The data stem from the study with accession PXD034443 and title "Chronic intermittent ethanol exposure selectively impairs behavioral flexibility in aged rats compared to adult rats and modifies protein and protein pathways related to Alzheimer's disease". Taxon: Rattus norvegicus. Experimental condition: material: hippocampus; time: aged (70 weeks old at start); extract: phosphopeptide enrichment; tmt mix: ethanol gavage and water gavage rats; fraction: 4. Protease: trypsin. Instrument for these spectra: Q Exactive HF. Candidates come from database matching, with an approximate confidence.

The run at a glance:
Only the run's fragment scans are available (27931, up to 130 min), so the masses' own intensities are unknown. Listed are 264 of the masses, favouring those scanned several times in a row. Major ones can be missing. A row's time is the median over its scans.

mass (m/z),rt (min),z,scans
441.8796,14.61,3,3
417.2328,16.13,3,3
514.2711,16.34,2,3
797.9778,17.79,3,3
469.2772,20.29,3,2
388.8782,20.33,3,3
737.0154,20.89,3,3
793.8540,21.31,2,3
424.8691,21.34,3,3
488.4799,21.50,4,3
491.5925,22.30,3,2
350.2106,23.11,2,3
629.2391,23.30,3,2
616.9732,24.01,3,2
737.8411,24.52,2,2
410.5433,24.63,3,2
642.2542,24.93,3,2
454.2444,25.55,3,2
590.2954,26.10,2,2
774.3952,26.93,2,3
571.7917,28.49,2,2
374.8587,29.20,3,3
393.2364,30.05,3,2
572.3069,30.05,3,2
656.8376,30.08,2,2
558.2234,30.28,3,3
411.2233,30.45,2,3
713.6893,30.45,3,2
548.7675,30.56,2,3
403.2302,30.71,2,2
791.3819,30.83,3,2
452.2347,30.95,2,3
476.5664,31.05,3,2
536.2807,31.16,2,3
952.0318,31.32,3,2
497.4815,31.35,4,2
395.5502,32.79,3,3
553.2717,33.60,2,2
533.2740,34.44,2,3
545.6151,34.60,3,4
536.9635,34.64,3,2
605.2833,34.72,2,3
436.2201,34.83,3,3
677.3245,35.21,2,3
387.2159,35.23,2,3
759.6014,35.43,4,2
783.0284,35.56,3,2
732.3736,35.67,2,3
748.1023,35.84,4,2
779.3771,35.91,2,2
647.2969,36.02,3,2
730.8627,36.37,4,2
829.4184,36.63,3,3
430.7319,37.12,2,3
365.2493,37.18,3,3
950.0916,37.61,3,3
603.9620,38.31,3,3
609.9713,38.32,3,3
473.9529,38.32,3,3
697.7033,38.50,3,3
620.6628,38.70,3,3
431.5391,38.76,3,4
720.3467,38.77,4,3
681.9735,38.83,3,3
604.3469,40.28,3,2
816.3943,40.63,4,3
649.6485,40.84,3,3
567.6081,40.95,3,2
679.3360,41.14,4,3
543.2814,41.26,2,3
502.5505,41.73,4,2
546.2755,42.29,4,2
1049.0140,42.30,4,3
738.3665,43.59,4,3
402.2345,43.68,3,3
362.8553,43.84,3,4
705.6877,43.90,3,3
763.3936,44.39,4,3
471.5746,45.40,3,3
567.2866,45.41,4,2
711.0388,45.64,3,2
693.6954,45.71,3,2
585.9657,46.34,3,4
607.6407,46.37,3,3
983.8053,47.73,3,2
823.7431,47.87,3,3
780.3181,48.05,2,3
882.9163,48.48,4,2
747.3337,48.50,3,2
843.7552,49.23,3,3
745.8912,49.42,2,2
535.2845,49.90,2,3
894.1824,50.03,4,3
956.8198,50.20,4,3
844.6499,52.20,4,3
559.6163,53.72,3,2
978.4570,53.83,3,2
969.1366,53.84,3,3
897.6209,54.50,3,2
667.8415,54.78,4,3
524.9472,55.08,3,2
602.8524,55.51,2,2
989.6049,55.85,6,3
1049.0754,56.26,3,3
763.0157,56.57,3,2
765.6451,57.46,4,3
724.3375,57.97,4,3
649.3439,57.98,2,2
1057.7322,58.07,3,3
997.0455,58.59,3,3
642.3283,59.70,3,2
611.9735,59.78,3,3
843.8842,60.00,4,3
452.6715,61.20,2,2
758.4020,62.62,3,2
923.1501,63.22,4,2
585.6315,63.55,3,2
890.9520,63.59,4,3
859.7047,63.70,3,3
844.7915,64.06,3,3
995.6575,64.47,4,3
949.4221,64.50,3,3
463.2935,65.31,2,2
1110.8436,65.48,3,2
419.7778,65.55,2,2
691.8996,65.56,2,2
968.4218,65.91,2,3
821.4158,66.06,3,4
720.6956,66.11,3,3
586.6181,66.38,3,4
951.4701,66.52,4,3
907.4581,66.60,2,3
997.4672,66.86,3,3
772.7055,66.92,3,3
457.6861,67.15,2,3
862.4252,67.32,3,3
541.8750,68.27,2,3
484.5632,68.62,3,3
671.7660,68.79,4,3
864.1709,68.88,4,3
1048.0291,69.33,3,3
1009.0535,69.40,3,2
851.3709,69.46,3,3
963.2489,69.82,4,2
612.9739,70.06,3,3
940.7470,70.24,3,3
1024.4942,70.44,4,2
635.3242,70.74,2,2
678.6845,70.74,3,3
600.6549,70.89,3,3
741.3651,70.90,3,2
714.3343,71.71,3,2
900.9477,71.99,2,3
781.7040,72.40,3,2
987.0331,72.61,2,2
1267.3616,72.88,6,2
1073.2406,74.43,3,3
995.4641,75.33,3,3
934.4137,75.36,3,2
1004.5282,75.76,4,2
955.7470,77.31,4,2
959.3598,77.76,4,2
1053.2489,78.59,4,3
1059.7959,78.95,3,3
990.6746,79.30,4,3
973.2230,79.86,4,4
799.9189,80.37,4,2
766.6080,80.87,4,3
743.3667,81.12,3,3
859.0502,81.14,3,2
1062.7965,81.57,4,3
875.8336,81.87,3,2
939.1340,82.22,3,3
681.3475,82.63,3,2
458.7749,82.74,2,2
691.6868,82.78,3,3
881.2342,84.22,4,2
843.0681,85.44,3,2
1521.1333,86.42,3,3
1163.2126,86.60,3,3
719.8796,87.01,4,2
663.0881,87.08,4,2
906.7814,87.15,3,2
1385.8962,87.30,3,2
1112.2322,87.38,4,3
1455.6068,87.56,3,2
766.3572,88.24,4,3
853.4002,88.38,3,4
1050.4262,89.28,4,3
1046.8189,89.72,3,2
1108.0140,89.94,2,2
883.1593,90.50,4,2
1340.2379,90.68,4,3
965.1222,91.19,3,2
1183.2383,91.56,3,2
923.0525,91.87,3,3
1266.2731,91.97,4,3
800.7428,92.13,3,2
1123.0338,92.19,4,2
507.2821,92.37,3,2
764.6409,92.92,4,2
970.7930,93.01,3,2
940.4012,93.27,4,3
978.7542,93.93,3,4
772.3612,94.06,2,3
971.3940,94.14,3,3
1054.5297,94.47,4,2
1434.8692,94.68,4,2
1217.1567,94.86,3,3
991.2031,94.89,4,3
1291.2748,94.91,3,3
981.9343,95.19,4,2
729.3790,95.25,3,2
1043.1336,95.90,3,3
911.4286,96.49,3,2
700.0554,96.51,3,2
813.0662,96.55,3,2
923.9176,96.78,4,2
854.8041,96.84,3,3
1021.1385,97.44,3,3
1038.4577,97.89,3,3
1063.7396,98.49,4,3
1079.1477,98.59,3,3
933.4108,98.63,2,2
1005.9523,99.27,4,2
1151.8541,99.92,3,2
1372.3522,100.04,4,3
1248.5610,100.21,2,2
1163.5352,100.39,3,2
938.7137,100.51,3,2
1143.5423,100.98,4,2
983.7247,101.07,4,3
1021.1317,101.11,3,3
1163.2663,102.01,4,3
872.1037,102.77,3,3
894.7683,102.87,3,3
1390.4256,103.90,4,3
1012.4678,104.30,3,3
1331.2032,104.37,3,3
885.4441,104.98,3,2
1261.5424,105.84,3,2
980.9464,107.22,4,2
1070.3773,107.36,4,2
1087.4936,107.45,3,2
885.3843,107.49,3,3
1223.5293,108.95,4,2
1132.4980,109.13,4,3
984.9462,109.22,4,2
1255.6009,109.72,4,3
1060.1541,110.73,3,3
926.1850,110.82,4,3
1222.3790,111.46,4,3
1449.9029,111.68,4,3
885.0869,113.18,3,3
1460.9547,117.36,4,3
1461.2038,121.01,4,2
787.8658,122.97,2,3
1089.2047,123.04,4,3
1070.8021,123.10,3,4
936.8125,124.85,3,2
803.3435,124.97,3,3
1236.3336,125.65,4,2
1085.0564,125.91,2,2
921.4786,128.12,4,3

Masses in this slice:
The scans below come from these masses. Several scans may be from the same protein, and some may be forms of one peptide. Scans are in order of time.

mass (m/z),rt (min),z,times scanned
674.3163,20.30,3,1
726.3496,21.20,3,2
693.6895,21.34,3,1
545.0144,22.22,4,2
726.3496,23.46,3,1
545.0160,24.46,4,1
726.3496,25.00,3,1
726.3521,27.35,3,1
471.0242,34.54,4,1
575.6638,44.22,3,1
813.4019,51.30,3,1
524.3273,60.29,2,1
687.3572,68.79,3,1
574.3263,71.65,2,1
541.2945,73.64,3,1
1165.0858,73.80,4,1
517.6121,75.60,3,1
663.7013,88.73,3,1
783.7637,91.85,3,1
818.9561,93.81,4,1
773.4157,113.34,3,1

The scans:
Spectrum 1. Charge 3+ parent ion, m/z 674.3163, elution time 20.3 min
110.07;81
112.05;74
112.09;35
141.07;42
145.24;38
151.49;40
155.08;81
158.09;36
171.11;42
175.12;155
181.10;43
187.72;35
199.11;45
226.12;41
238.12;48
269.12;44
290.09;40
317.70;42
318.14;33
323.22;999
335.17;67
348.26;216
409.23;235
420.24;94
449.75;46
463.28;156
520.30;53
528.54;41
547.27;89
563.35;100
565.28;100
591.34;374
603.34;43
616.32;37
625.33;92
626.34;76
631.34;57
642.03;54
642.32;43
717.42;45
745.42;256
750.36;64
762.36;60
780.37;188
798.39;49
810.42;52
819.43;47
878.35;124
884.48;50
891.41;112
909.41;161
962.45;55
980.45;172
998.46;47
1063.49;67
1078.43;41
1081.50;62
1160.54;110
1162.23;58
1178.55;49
Leading candidate: [TMTpro]-ASQPGPTAESQSS[Phospho]PHR
Match probability: 0.85
Lower-ranked matches: [TMTpro]-ASQPGPTAESQS[Phospho]SPHR (0.10)
The doubt is over which residue is modified.
Fragment assignments for the first candidate: 110.07 = immonium H | 112.09 = immonium R-17 | 155.08 = int(PG) | 158.09 = y1-17 | 171.11 = int(PT-28) | 175.12 = y1 | 181.10 = int(PT-18) | 199.11 = int(PT) | 226.12 = int(QP) | 348.26 = a1 | 409.23 = y3 | 463.28 = b2 | 563.35 = a3 | 565.28 = y5-98 | 591.34 = b3 | 717.42 = a5 | 745.42 = b5 | 780.37 = y7-98 | 878.35 = y7 | 909.41 = y8-98 | 980.45 = y9-98 | 1078.43 = y9 | 1081.50 = y10-98 | 1178.55 = y11-98

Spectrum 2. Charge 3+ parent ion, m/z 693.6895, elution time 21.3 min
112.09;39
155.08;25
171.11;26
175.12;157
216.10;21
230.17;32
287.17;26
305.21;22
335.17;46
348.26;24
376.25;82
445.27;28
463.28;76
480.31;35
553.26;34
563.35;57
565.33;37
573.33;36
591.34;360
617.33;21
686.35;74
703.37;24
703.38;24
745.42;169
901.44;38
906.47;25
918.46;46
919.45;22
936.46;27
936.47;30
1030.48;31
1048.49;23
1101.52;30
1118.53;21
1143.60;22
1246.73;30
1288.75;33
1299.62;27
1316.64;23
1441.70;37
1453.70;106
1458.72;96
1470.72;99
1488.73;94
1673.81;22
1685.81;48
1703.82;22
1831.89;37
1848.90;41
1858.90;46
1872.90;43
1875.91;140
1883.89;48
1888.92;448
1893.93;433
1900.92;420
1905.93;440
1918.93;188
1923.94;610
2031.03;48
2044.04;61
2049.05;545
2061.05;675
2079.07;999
Leading candidate: [TMTpro]-ASQPGPTAESQSS[Dehydrated]PHRR
Match probability: 0.35
Fragment assignments: 112.09 = immonium R-17 | 175.12 = y1 | 305.21 = tag ion | 348.26 = a1 | 376.25 = b1 | 445.27 = b2-18 | 463.28 = b2 | 563.35 = a3 | 565.33 = y4 | 573.33 = b3-18 | 591.34 = b3 | 617.33 = y5-17 | 703.37 = y6-18 | 745.42 = b5 | 918.46 = y8-18 | 919.45 = y8-17 | 936.47 = y8 | 1048.49 = y9-17 | 1118.53 = y10-18 | 1143.60 = b9 | 1316.64 = y12-18 | 1470.72 = y14-18 | 1488.73 = y14 | 1685.81 = y16-18 | 1703.82 = y16 | 2079.07 = p

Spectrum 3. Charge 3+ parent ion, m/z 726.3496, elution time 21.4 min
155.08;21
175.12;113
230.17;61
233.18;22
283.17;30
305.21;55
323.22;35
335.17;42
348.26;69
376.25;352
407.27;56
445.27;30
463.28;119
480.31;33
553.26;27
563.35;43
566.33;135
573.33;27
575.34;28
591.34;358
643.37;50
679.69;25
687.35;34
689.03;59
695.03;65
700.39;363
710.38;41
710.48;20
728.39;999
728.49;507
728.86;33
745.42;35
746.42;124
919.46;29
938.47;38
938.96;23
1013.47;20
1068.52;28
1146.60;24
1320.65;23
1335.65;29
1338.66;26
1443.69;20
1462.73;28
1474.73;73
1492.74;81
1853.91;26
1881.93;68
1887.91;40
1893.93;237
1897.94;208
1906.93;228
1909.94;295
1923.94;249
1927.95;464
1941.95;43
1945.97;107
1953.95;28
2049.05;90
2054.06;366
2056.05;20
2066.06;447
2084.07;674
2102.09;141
Leading candidate: [TMTpro]-ASQPGPTAESQSS[Phospho]PHRR
Match probability: 0.45
Lower-ranked matches: [TMTpro]-ASQPGPTAESQS[Phospho]SPHRR (0.25); [TMTpro]-ASQPGPTAES[Phospho]QSSPHRR (0.15); [TMTpro]-ASQPGPT[Phospho]AESQSSPHRR (0.05)
The doubt is over which residue is modified.
Fragment assignments for the first candidate: 175.12 = y1 | 283.17 = y4^2+ | 305.21 = tag ion | 348.26 = a1 | 376.25 = b1 | 445.27 = b2-18 | 463.28 = b2 | 553.26 = int(PGPTAE) | 563.35 = a3 | 573.33 = b3-18 | 591.34 = b3 | 728.39 = b5-17 | 745.42 = b5

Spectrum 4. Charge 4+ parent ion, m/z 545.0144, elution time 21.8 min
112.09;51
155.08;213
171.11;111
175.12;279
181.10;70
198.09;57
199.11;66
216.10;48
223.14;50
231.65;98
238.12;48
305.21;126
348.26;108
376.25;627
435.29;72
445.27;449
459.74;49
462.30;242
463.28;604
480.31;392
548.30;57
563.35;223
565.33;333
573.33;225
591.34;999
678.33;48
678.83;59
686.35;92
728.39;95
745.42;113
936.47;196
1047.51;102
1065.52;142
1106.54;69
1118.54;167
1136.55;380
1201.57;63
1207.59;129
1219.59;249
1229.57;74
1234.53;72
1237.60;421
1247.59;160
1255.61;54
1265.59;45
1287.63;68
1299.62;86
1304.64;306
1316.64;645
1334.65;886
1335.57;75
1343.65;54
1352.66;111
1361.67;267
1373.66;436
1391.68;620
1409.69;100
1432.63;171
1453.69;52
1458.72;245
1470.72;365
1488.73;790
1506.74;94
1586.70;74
Compared with scan 1, the neutral mass is about 156.10 Da heavier. The peaks in common include that scan's b2, b3, b5 and y1. Shifted by that mass: scan 1's y3 to 565.33 (y4 here), y9 to 1234.53 (y10 here).
Leading candidate: [TMTpro]-ASQPGPTAESQSS[Phospho]PHRR
Match probability: 0.55
Lower-ranked matches: [TMTpro]-ASQPGPTAES[Phospho]QSSPHRR (0.20); [TMTpro]-ASQPGPTAESQS[Phospho]SPHRR (0.20)
The doubt is over which residue is modified.
Fragment assignments for the first candidate: 112.09 = immonium R-17 | 155.08 = int(PG) | 171.11 = int(PT-28) | 175.12 = y1 | 181.10 = int(PT-18) | 198.09 = int(SQ-18) | 199.11 = int(PT) | 216.10 = int(SQ) | 305.21 = tag ion | 348.26 = a1 | 376.25 = b1 | 435.29 = a2 | 445.27 = b2-18 | 463.28 = b2 | 548.30 = y4-17 | 563.35 = a3 | 565.33 = y4 | 573.33 = b3-18 | 591.34 = b3 | 728.39 = b5-17 | 745.42 = b5 | 936.47 = y8-98 | 1065.52 = y9-98 | 1136.55 = y10-98 | 1234.53 = y10 | 1237.60 = y11-98 | 1334.65 = y12-98 | 1335.57 = y11 | 1391.68 = y13-98 | 1432.63 = y12 | 1488.73 = y14-98 | 1586.70 = y14

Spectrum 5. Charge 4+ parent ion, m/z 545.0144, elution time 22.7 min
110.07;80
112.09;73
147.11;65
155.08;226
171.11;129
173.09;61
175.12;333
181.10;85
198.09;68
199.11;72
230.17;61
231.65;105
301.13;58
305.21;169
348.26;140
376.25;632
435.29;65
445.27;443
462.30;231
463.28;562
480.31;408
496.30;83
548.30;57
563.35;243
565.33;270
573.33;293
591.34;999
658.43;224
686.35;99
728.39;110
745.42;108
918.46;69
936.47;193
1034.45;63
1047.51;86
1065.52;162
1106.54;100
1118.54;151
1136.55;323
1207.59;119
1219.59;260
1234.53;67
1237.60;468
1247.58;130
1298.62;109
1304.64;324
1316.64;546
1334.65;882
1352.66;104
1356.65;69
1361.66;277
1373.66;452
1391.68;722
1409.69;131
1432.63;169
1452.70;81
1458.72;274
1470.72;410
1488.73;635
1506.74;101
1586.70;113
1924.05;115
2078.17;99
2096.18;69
Compared with scan 1, the neutral mass is about 156.10 Da heavier. Recurring here: scan 1's b2, b3, b5 and y1. Moved by the same mass: scan 1's y3 to 565.33 (y4 here), y7 to 1034.45 (y8 here), y9 to 1234.53 (y10 here).
Leading candidate: [TMTpro]-ASQPGPTAESQSS[Phospho]PHRR
Match probability: 0.60
Lower-ranked matches: [TMTpro]-ASQPGPTAES[Phospho]QSSPHRR (0.20); [TMTpro]-ASQPGPTAESQS[Phospho]SPHRR (0.20)
The doubt is over which residue is modified.
Fragment assignments for the first candidate: 110.07 = immonium H | 112.09 = immonium R-17 | 155.08 = int(PG) | 171.11 = int(PT-28) | 173.09 = int(TA) | 175.12 = y1 | 181.10 = int(PT-18) | 199.11 = int(PT) | 305.21 = tag ion | 348.26 = a1 | 376.25 = b1 | 435.29 = a2 | 445.27 = b2-18 | 463.28 = b2 | 548.30 = y4-17 | 563.35 = a3 | 565.33 = y4 | 573.33 = b3-18 | 591.34 = b3 | 728.39 = b5-17 | 745.42 = b5 | 936.47 = y8-98 | 1034.45 = y8 | 1065.52 = y9-98 | 1136.55 = y10-98 | 1234.53 = y10 | 1237.60 = y11-98 | 1334.65 = y12-98 | 1391.68 = y13-98 | 1432.63 = y12 | 1488.73 = y14-98 | 1586.70 = y14

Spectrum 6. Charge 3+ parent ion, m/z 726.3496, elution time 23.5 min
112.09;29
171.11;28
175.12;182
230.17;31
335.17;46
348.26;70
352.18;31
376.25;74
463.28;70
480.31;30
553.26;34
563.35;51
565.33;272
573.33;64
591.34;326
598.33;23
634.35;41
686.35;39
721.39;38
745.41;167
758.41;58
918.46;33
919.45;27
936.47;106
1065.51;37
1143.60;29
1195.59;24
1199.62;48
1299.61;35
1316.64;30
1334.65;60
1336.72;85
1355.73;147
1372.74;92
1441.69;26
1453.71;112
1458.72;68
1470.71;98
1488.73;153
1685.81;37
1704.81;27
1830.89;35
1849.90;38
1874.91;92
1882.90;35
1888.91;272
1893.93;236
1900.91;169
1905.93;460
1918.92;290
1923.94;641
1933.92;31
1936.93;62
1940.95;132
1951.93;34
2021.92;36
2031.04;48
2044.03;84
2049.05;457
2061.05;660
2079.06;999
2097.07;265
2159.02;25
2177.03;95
Against scan 1, the neutral mass is about 156.10 Da heavier. Recurring here: scan 1's b2, b3, b5 and y1. Moved by the same mass: that scan's y3 to 565.33 (y4 here).
Leading candidate: [TMTpro]-ASQPGPTAESQSS[Phospho]PHRR
Match probability: 0.90
Lower-ranked matches: [TMTpro]-ASQPGPTAESQS[Phospho]SPHRR (0.05)
The doubt is over which residue is modified.
Fragment assignments for the first candidate: 112.09 = immonium R-17 | 175.12 = y1 | 348.26 = a1 | 376.25 = b1 | 463.28 = b2 | 553.26 = int(PGPTAE) | 563.35 = a3 | 565.33 = y4 | 573.33 = b3-18 | 591.34 = b3 | 634.35 = y5-98 | 721.39 = y6-98 | 745.41 = b5 | 936.47 = y8-98 | 1065.51 = y9-98 | 1143.60 = b9 | 1334.65 = y12-98 | 1488.73 = y14-98 | 2177.03 = p

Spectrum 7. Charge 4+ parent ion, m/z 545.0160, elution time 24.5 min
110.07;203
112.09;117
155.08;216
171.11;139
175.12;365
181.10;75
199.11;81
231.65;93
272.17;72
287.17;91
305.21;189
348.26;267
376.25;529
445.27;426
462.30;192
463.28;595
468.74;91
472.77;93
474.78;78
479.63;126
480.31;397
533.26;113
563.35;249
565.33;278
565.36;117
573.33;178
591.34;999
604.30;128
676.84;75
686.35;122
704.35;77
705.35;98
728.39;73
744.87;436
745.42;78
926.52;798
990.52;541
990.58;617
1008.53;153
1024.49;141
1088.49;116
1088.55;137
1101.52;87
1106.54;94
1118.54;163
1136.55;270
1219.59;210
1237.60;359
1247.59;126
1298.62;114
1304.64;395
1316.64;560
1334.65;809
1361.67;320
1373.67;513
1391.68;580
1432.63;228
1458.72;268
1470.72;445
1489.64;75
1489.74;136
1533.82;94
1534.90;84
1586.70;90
Same neutral mass as scan 6, at another charge. The peaks in common include that scan's b1, b2, b3, b5, y1 and y4.
Leading candidate: [TMTpro]-ASQPGPTAESQSS[Phospho]PHRR
Match probability: 0.60
Lower-ranked matches: [TMTpro]-ASQPGPTAESQS[Phospho]SPHRR (0.20); [TMTpro]-ASQPGPTAES[Phospho]QSSPHRR (0.20)
The doubt is over which residue is modified.
Fragment assignments for the first candidate: 110.07 = immonium H | 112.09 = immonium R-17 | 155.08 = int(PG) | 171.11 = int(PT-28) | 175.12 = y1 | 181.10 = int(PT-18) | 199.11 = int(PT) | 305.21 = tag ion | 348.26 = a1 | 376.25 = b1 | 445.27 = b2-18 | 463.28 = b2 | 468.74 = y8-98^2+ | 533.26 = y9-98^2+ | 563.35 = a3 | 565.33 = y4 | 573.33 = b3-18 | 591.34 = b3 | 728.39 = b5-17 | 744.87 = y14-98^2+ | 745.42 = b5 | 1136.55 = y10-98 | 1237.60 = y11-98 | 1334.65 = y12-98 | 1391.68 = y13-98 | 1432.63 = y12 | 1489.64 = y13 | 1586.70 = y14

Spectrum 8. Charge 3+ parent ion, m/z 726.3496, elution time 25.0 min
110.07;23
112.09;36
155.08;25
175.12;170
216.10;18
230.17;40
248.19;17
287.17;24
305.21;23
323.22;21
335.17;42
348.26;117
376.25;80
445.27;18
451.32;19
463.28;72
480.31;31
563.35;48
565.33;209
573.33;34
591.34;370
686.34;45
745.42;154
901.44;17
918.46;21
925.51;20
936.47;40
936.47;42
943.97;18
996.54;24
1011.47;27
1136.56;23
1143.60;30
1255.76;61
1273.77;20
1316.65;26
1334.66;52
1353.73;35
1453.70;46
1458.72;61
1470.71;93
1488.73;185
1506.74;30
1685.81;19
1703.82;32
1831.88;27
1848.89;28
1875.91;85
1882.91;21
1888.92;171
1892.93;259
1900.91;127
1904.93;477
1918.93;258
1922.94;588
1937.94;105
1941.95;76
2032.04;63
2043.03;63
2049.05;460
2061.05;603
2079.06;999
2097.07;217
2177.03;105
Same precursor as scan 6, but 2 min later. Recurring here: that scan's b1, b2, b3, b5, b9, y1 and y4.
Leading candidate: [TMTpro]-ASQPGPTAESQSS[Phospho]PHRR
Match probability: 0.70
Lower-ranked matches: [TMTpro]-ASQPGPTAESQS[Phospho]SPHRR (0.15); [TMTpro]-ASQPGPTAES[Phospho]QSSPHRR (0.10)
The doubt is over which residue is modified.
Fragment assignments for the first candidate: 110.07 = immonium H | 112.09 = immonium R-17 | 175.12 = y1 | 305.21 = tag ion | 348.26 = a1 | 376.25 = b1 | 445.27 = b2-18 | 463.28 = b2 | 563.35 = a3 | 565.33 = y4 | 573.33 = b3-18 | 591.34 = b3 | 745.42 = b5 | 925.51 = b7-18 | 936.47 = y8-98 | 996.54 = b8-18 | 1136.56 = y10-98 | 1143.60 = b9 | 1334.66 = y12-98 | 1488.73 = y14-98 | 1703.82 = y16-98 | 2177.03 = p

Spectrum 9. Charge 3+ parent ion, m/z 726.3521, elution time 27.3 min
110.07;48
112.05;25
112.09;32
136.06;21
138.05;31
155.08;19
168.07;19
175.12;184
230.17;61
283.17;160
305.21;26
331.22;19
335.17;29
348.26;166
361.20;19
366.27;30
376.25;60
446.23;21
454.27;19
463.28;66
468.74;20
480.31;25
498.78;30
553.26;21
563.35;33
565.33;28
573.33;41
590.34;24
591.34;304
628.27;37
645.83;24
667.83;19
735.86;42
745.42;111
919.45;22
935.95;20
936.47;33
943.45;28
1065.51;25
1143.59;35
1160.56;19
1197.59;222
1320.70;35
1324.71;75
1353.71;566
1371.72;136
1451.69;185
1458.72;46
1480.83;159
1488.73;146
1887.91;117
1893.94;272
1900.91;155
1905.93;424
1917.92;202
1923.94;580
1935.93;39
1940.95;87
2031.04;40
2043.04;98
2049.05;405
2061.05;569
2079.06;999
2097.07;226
Same precursor as scan 6, but 4 min later. Recurring here: scan 6's b1, b2, b3, b5, b9, y1 and y4.
Leading candidate: [TMTpro]-ASQPGPTAESQSS[Phospho]PHRR
Match probability: 0.75
Lower-ranked matches: [TMTpro]-ASQPGPTAESQS[Phospho]SPHRR (0.20)
The doubt is over which residue is modified.
Fragment assignments for the first candidate: 110.07 = immonium H | 112.09 = immonium R-17 | 175.12 = y1 | 283.17 = y4^2+ | 305.21 = tag ion | 331.22 = y2 | 348.26 = a1 | 361.20 = y6-98^2+ | 376.25 = b1 | 463.28 = b2 | 468.74 = y8-98^2+ | 563.35 = a3 | 565.33 = y4 | 573.33 = b3-18 | 591.34 = b3 | 667.83 = y12-98^2+ | 745.42 = b5 | 936.47 = y8-98 | 1065.51 = y9-98 | 1143.59 = b9 | 1488.73 = y14-98

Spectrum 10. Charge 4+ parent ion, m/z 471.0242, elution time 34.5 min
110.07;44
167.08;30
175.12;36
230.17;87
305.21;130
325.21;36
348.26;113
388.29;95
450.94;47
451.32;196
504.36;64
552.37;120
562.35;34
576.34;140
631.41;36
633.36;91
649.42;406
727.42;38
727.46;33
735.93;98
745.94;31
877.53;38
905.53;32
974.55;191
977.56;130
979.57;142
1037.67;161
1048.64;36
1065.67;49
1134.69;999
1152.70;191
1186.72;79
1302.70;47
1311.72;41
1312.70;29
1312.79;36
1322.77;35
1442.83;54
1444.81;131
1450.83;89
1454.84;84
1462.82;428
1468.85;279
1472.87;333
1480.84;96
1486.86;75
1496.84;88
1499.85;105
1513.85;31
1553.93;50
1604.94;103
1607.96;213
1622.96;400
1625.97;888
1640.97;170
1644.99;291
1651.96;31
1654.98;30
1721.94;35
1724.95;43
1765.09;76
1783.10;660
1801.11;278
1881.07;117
Leading candidate: [TMTpro]-RDGK[TMTpro]S[Phospho]PTK[TMTpro]
Match probability: 0.99
Fragment assignments: 305.21 = tag ion | 325.21 = y3^2+ | 451.32 = y1 | 552.37 = y2 | 576.34 = b2 | 631.41 = y3-18 | 633.36 = b3 | 649.42 = y3 | 1037.67 = a4 | 1048.64 = b4-17 | 1065.67 = b4 | 1134.69 = b5-98 | 1881.07 = p

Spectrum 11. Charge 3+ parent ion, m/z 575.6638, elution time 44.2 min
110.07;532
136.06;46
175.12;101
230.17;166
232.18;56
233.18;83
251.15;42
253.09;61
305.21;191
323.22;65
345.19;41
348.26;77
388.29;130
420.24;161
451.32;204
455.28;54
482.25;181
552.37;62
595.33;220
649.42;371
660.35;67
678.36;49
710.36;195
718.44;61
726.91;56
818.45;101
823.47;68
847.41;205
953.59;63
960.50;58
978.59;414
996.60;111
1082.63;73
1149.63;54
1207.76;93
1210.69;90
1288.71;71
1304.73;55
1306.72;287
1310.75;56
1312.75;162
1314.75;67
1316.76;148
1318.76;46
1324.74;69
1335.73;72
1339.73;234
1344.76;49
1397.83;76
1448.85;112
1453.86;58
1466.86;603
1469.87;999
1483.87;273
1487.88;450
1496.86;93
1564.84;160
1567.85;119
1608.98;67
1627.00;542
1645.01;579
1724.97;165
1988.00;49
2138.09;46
Relative to scan 10, the neutral mass is about 156.10 Da lighter. Recurring here: that scan's y1, y2 and y3. Shifted by that mass: that scan's b2 to 420.24 (b1 here).
Leading candidate: [TMTpro]-DGK[TMTpro]S[Phospho]PTK[TMTpro]
Match probability: 0.90
Fragment assignments: 305.21 = tag ion | 420.24 = b1 | 451.32 = y1 | 455.28 = b3^2+ | 552.37 = y2 | 649.42 = y3 | 718.44 = y4-98 | 978.59 = b4-98 | 1207.76 = y6-98 | 1288.71 = y6-17 | 1724.97 = p

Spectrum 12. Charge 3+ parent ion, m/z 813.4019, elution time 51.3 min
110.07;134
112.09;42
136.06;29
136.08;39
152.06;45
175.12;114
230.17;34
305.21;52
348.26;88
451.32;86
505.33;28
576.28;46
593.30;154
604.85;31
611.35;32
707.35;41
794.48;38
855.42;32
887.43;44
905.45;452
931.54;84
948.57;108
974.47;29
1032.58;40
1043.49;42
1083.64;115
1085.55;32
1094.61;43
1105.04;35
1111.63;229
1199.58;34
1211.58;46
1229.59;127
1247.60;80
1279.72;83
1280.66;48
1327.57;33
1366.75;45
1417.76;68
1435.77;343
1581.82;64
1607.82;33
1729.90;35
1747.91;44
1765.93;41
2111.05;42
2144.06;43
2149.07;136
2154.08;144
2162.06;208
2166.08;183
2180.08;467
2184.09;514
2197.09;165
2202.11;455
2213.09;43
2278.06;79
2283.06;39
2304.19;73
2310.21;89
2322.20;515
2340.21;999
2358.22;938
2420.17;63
Leading candidate: [TMTpro]-PVRPGHYPASS[Phospho]PTNPYGTR
Match probability: 0.98
Fragment assignments: 110.07 = immonium H | 112.09 = immonium R-17 | 136.08 = immonium Y | 175.12 = y1 | 305.21 = tag ion | 576.28 = y5-17 | 593.30 = y5 | 604.85 = b8^2+ | 707.35 = y6 | 794.48 = b5-17 | 887.43 = y8-18 | 905.45 = y8 | 931.54 = b6-17 | 948.57 = b6 | 974.47 = y9-98 | 1083.64 = a7 | 1094.61 = b7-17 | 1111.63 = b7 | 1229.59 = y12-98 | 1279.72 = b9 | 1327.57 = y12 | 1366.75 = b10 | 1435.77 = b11-98 | 1747.91 = b14-98

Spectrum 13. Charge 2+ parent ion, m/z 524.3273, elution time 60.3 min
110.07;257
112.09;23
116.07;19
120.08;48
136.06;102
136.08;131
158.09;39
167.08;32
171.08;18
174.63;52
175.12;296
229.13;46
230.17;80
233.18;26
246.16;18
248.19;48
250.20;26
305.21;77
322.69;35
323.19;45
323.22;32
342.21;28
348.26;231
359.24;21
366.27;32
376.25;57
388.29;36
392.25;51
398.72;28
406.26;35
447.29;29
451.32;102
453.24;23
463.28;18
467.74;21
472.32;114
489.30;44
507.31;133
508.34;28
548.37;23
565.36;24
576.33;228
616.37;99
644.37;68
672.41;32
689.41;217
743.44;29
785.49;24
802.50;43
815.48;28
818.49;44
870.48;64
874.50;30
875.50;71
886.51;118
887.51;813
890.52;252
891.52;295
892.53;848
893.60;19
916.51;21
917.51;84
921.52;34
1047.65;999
Leading candidate: [TMTpro]-AAEILAR
Match probability: 0.98
Fragment assignments: 112.09 = immonium R-17 | 158.09 = y1-17 | 175.12 = y1 | 229.13 = y2-17 | 246.16 = y2 | 305.21 = tag ion | 342.21 = y3-17 | 348.26 = a1 | 359.24 = y3 | 376.25 = b1 | 447.29 = b2 | 472.32 = y4 | 576.33 = b3 | 672.41 = y6 | 689.41 = b4 | 802.50 = b5 | 1047.65 = p

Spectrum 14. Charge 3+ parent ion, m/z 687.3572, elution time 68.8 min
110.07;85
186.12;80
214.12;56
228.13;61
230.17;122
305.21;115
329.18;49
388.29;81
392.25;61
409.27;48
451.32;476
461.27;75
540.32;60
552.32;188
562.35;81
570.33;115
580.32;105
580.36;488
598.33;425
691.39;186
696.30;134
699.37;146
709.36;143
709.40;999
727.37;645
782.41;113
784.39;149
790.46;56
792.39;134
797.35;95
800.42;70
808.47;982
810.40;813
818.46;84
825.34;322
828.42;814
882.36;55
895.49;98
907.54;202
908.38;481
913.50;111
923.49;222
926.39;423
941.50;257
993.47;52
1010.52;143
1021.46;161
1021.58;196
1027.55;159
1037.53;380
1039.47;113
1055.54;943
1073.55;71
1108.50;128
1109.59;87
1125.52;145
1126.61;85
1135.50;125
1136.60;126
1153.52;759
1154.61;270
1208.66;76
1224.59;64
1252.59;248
Leading candidate: [TMTpro]-SS[Phospho]HETLNVVEEK[TMTpro]
Match probability: 0.99
Fragment assignments: 110.07 = immonium H | 186.12 = int(NV-28) | 214.12 = int(NV) | 228.13 = int(LN) | 305.21 = tag ion | 329.18 = int(TLN) | 392.25 = b1 | 451.32 = y1 | 461.27 = b2-98 | 562.35 = y2-18 | 580.36 = y2 | 598.33 = b3-98 | 691.39 = y3-18 | 696.30 = b3 | 709.40 = y3 | 727.37 = b4-98 | 790.46 = y4-18 | 797.35 = a4 | 808.47 = y4 | 825.34 = b4 | 828.42 = b5-98 | 907.54 = y5 | 908.38 = b5-18 | 926.39 = b5 | 941.50 = b6-98 | 1021.46 = b6-18 | 1021.58 = y6 | 1039.47 = b6 | 1055.54 = b7-98 | 1125.52 = a7 | 1135.50 = b7-18 | 1153.52 = b7 | 1154.61 = b8-98 | 1224.59 = a8 | 1252.59 = b8

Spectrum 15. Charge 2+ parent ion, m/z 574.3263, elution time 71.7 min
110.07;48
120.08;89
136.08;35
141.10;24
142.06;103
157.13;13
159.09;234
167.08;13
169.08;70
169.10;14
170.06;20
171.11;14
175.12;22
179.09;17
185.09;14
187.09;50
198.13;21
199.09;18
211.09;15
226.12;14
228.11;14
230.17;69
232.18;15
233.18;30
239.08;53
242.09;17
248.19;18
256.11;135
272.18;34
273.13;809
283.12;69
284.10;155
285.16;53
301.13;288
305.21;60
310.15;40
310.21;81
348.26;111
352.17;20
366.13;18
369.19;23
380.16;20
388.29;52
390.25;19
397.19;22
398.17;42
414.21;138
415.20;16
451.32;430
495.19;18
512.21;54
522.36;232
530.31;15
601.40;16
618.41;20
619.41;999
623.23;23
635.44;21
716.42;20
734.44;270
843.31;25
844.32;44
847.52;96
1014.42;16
Leading candidate: NWLDPAK[TMTpro]
Match probability: 0.95
Fragment assignments: 141.10 = int(PA-28) | 159.09 = immonium W | 169.10 = int(PA) | 273.13 = a2 | 283.12 = b2-18 | 284.10 = b2-17 | 301.13 = b2 | 305.21 = tag ion | 397.19 = b3-17 | 414.21 = b3 | 415.20 = int(WLD) | 451.32 = y1 | 512.21 = b4-17 | 522.36 = y2 | 601.40 = y3-18 | 619.41 = y3 | 716.42 = y4-18 | 734.44 = y4 | 847.52 = y5

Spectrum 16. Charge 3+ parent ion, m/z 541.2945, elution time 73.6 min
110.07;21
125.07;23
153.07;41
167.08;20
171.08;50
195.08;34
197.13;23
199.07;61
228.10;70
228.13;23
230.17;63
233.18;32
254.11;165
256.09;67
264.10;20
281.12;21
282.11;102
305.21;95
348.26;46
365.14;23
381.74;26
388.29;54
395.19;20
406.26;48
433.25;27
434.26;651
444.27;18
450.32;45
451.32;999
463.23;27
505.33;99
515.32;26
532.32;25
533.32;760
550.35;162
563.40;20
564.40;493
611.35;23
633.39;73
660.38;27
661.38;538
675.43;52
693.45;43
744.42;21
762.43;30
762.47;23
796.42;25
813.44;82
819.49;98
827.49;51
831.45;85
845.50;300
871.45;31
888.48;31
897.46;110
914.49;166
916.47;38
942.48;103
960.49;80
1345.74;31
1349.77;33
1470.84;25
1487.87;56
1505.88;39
Leading candidate: [TMTpro]-EVQTS[Phospho]ELK[TMTpro]
Match probability: 0.99
Fragment assignments: 228.13 = int(VQ) | 305.21 = tag ion | 381.74 = y4-98^2+ | 406.26 = a1 | 434.26 = b1 | 451.32 = y1 | 505.33 = a2 | 515.32 = b2-18 | 533.32 = b2 | 564.40 = y2 | 633.39 = a3 | 661.38 = b3 | 675.43 = y3-18 | 693.45 = y3 | 744.42 = b4-18 | 762.43 = b4 | 762.47 = y4-98 | 831.45 = b5-98 | 960.49 = b6-98

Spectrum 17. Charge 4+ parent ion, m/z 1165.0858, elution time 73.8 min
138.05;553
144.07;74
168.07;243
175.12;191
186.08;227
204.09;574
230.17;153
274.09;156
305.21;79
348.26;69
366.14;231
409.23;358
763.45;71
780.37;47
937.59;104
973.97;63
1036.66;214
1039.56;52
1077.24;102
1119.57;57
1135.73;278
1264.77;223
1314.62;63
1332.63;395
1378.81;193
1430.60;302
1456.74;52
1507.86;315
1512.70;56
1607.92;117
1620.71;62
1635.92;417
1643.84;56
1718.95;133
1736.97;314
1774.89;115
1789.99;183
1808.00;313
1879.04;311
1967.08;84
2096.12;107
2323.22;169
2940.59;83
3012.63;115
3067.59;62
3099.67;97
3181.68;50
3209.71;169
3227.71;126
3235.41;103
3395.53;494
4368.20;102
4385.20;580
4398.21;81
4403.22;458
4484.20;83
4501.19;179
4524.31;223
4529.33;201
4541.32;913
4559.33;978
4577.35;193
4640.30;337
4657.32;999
Against scan 1, this peptide measures about 2636.39 Da heavier. Recurring here: that scan's y1 and y3. Moved by the same mass: scan 1's b2 to 3099.67 (b21 here), b3 to 3227.71 (b22 here).
Leading candidate: [TMTpro]-AK[TMTpro]EVVENEQTAASELDEGK[TMTpro]ASQPGPTAESQSS[Phospho]PHR
Match probability: 0.75
Lower-ranked matches: [TMTpro]-AK[TMTpro]EVVENEQTAASELDEGK[TMTpro]ASQPGPTAESQS[Phospho]SPHR (0.10); [TMTpro]-AK[TMTpro]EVVENEQTAASELDEGK[TMTpro]ASQPGPTAES[Phospho]QSSPHR (0.10)
The doubt is over which residue is modified.
Fragment assignments for the first candidate: 175.12 = y1 | 305.21 = tag ion | 348.26 = a1 | 409.23 = y3 | 780.37 = y7-98 | 937.59 = b3 | 1036.66 = b4 | 1135.73 = b5 | 1264.77 = b6 | 1332.63 = y13-98 | 1378.81 = b7 | 1430.60 = y13 | 1507.86 = b8 | 1607.92 = a9 | 1635.92 = b9 | 1718.95 = b10-18 | 1736.97 = b10 | 1789.99 = b11-18 | 1808.00 = b11 | 1879.04 = b12 | 2323.22 = b16 | 3012.63 = b20 | 3099.67 = b21 | 3209.71 = b22-18 | 3227.71 = b22 | 4385.20 = b34-98 | 4657.32 = p

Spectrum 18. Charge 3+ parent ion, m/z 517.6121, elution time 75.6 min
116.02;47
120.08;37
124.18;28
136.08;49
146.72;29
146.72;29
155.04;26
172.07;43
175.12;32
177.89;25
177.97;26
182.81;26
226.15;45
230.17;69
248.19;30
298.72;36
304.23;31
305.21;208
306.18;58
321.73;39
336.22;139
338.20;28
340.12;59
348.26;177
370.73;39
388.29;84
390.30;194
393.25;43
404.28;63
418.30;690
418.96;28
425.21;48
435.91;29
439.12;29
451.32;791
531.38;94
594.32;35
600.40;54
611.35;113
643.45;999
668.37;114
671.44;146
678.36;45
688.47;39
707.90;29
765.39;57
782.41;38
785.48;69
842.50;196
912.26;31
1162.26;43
Leading candidate: [TMTpro]-IIS[Phospho]ANGC[Carbamidomethyl]K[TMTpro]
Match probability: 0.99
Fragment assignments: 172.07 = int(NG) | 305.21 = tag ion | 306.18 = y2^2+ | 390.30 = a1 | 418.30 = b1 | 451.32 = y1 | 531.38 = b2 | 594.32 = y2-17 | 600.40 = b3-98 | 611.35 = y2 | 668.37 = y3 | 671.44 = b4-98 | 765.39 = y4-17 | 782.41 = y4 | 785.48 = b5-98 | 842.50 = b6-98

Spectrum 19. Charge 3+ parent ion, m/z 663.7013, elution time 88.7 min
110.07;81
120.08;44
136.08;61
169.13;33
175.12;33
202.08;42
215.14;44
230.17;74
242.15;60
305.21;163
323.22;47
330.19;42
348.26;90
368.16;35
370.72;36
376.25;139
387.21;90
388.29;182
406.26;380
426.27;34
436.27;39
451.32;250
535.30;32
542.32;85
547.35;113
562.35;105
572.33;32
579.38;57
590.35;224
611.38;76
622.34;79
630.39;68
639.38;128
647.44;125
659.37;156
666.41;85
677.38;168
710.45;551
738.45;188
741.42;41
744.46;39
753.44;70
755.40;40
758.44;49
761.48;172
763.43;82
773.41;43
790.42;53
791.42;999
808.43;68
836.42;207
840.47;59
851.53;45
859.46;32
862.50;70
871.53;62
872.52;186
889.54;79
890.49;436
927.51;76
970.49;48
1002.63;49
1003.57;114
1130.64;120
Leading candidate: [TMTpro]-APS[Phospho]PVLLSSSSQK[TMTpro]
Match probability: 0.99
Fragment assignments: 305.21 = tag ion | 348.26 = a1 | 376.25 = b1 | 451.32 = y1 | 542.32 = b3-98 | 562.35 = y2-17 | 579.38 = y2 | 639.38 = b4-98 | 666.41 = y3 | 738.45 = b5-98 | 753.44 = y4 | 758.44 = y12-98^2+ | 808.43 = a5 | 836.42 = b5 | 840.47 = y5 | 851.53 = b6-98 | 927.51 = y6

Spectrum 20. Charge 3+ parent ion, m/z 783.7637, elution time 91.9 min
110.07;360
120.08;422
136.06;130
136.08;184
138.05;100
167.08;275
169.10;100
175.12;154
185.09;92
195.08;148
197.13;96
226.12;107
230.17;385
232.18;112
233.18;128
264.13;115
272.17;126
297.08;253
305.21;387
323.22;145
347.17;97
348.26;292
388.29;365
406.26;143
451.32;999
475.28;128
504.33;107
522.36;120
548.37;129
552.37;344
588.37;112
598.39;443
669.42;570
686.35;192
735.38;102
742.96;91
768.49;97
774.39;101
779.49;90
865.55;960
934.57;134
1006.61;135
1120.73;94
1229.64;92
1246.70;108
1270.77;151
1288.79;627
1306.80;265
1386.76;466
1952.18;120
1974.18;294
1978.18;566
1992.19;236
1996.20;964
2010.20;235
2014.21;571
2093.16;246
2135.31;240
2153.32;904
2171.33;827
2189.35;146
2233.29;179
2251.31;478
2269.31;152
Leading candidate: [TMTpro]-TS[Phospho]LK[TMTpro]QAS[Phospho]PVAFK[TMTpro]
Match probability: 0.98
Fragment assignments: 120.08 = immonium F | 305.21 = tag ion | 406.26 = b1 | 451.32 = y1 | 475.28 = b2-98 | 588.37 = b3-98 | 598.39 = y2 | 669.42 = y3 | 686.35 = b3 | 768.49 = y4 | 865.55 = y5 | 934.57 = y6-98 | 1246.70 = b5 | 1386.76 = b7-98

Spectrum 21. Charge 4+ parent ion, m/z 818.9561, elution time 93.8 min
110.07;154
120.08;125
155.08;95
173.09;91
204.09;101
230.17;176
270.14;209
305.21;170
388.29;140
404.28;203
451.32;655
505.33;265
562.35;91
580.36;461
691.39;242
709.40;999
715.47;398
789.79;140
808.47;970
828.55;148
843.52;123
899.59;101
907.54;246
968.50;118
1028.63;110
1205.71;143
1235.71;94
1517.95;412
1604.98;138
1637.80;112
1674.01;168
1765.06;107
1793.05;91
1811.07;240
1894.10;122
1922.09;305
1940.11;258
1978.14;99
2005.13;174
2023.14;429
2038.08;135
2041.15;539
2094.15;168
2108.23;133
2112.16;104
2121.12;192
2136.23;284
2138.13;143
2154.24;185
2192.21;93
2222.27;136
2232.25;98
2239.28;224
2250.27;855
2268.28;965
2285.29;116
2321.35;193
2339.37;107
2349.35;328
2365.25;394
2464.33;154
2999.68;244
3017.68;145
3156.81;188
Relative to scan 14, the neutral mass is about 1212.75 Da heavier. The peaks in common include scan 14's y1, y2, y3, y4 and y5. Shifted by that mass: scan 14's b1 to 1604.98 (b10 here), b4 to 2038.08 (b13 here).
Leading candidate: [TMTpro]-VTPLLAEGK[TMTpro]SS[Phospho]HETLNVVEEK[TMTpro]
Match probability: 0.75
Lower-ranked matches: [TMTpro]-VTPLLAEGK[TMTpro]S[Phospho]SHETLNVVEEK[TMTpro] (0.25)
The doubt is over which residue is modified.
Fragment assignments for the first candidate: 110.07 = immonium H | 305.21 = tag ion | 404.28 = b1 | 451.32 = y1 | 505.33 = b2 | 562.35 = y2-18 | 580.36 = y2 | 691.39 = y3-18 | 709.40 = y3 | 715.47 = b4 | 808.47 = y4 | 828.55 = b5 | 899.59 = b6 | 907.54 = y5 | 1028.63 = b7 | 1235.71 = y8 | 1517.95 = b9 | 1604.98 = b10 | 1674.01 = b11-98 | 1811.07 = b12-98 | 1940.11 = b13-98 | 2038.08 = b13 | 2041.15 = b14-98 | 2121.12 = b14-18 | 2154.24 = b15-98 | 2268.28 = b16-98

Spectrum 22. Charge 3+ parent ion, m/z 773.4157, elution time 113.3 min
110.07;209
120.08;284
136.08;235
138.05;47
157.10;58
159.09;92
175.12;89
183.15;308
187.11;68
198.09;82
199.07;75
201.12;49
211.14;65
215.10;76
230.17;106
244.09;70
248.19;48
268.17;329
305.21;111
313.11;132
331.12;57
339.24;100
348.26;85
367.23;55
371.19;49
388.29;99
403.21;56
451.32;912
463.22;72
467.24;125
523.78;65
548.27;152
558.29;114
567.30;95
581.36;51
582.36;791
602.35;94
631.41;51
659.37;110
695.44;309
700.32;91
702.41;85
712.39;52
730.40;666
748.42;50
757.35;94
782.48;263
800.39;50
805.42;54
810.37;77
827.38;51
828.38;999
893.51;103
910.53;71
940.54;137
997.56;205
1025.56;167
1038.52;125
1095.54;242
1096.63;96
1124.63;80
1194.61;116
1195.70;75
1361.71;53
Leading candidate: [TMTpro]-S[Phospho]LDGAPIGVVDQSLMK[TMTpro]
Match probability: 0.99
Fragment assignments: 157.10 = int(GV) | 183.15 = int(PI-28) | 187.11 = int(VD-28) | 201.12 = int(SL) | 211.14 = int(PI) | 215.10 = int(VD) | 244.09 = int(DQ) | 268.17 = int(PIG) | 305.21 = tag ion | 313.11 = int(DQS-18) | 331.12 = int(DQS) | 367.23 = int(PIGV) | 371.19 = int(GVVD) | 451.32 = y1 | 582.36 = y2 | 602.35 = b3-98 | 659.37 = b4-98 | 695.44 = y3 | 700.32 = b3 | 730.40 = b5-98 | 757.35 = b4 | 782.48 = y4 | 800.39 = a5 | 810.37 = b5-18 | 828.38 = b5 | 893.51 = y5-17 | 910.53 = y5 | 940.54 = b7-98 | 997.56 = b8-98 | 1025.56 = y6 | 1038.52 = b7 | 1095.54 = b8 | 1096.63 = b9-98 | 1124.63 = y7 | 1194.61 = b9 | 1195.70 = b10-98

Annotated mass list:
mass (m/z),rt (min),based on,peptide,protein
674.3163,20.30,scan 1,[TMTpro]-ASQPGPTAESQSS[Phospho]PHR (site uncertain),Epb41l2
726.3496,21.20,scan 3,[TMTpro]-ASQPGPTAESQSS[Phospho]PHRR (site uncertain),Epb41l2
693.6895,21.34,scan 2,[TMTpro]-ASQPGPTAESQSS[Dehydrated]PHRR (only a guess),"Epb41l2, if the peptide is right"
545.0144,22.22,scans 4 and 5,[TMTpro]-ASQPGPTAESQSS[Phospho]PHRR (site uncertain),Epb41l2
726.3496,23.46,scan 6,[TMTpro]-ASQPGPTAESQSS[Phospho]PHRR (site uncertain),Epb41l2
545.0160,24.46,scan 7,[TMTpro]-ASQPGPTAESQSS[Phospho]PHRR (site uncertain),Epb41l2
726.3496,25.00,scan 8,[TMTpro]-ASQPGPTAESQSS[Phospho]PHRR (site uncertain),Epb41l2
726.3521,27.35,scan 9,[TMTpro]-ASQPGPTAESQSS[Phospho]PHRR (site uncertain),Epb41l2
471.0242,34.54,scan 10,[TMTpro]-RDGK[TMTpro]S[Phospho]PTK[TMTpro],Epb41l2
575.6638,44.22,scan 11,[TMTpro]-DGK[TMTpro]S[Phospho]PTK[TMTpro],Epb41l2
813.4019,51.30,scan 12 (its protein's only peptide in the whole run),[TMTpro]-PVRPGHYPASS[Phospho]PTNPYGTR,Kif5a (rests on one peptide)
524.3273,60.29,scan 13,[TMTpro]-AAEILAR,Atp1a1
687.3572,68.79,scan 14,[TMTpro]-SS[Phospho]HETLNVVEEK[TMTpro],Epb41l2
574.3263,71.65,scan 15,NWLDPAK[TMTpro],Epb41l2
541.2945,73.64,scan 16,[TMTpro]-EVQTS[Phospho]ELK[TMTpro],Epb41l2
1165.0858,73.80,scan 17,[TMTpro]-AK[TMTpro]EVVENEQTAASELDEGK[TMTpro]ASQPGPTAESQSS[Phospho]PHR (site uncertain),Epb41l2
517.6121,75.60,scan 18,[TMTpro]-IIS[Phospho]ANGC[Carbamidomethyl]K[TMTpro],Atp1a1
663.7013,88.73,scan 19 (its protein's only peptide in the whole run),[TMTpro]-APS[Phospho]PVLLSSSSQK[TMTpro],Elk3 (rests on one peptide)
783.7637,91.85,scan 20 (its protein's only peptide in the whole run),[TMTpro]-TS[Phospho]LK[TMTpro]QAS[Phospho]PVAFK[TMTpro],Npy1r (rests on one peptide)
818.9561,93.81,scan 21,[TMTpro]-VTPLLAEGK[TMTpro]SS[Phospho]HETLNVVEEK[TMTpro] (site uncertain),Epb41l2
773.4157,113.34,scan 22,[TMTpro]-S[Phospho]LDGAPIGVVDQSLMK[TMTpro],Epb41l2

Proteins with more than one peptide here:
- Scans 1, 3, 4, 5, 6, 7, 8, 9, 10, 11, 14, 15, 16, 17, 21 and 22: 10 peptides of Erythrocyte membrane protein band 4.1-like 2 (Epb41l2, D3ZAY7). These scans cover residues 27-62, 191-198, 266-272, 545-560 and 587-615 of its 802 residues. Scan 2 may belong here too.
- Scans 13 and 18: 2 peptides of Sodium/potassium-transporting ATPase subunit alpha-1 (Atp1a1, P06685). These scans cover residues 68-74 and 205-212 of its 1023 residues.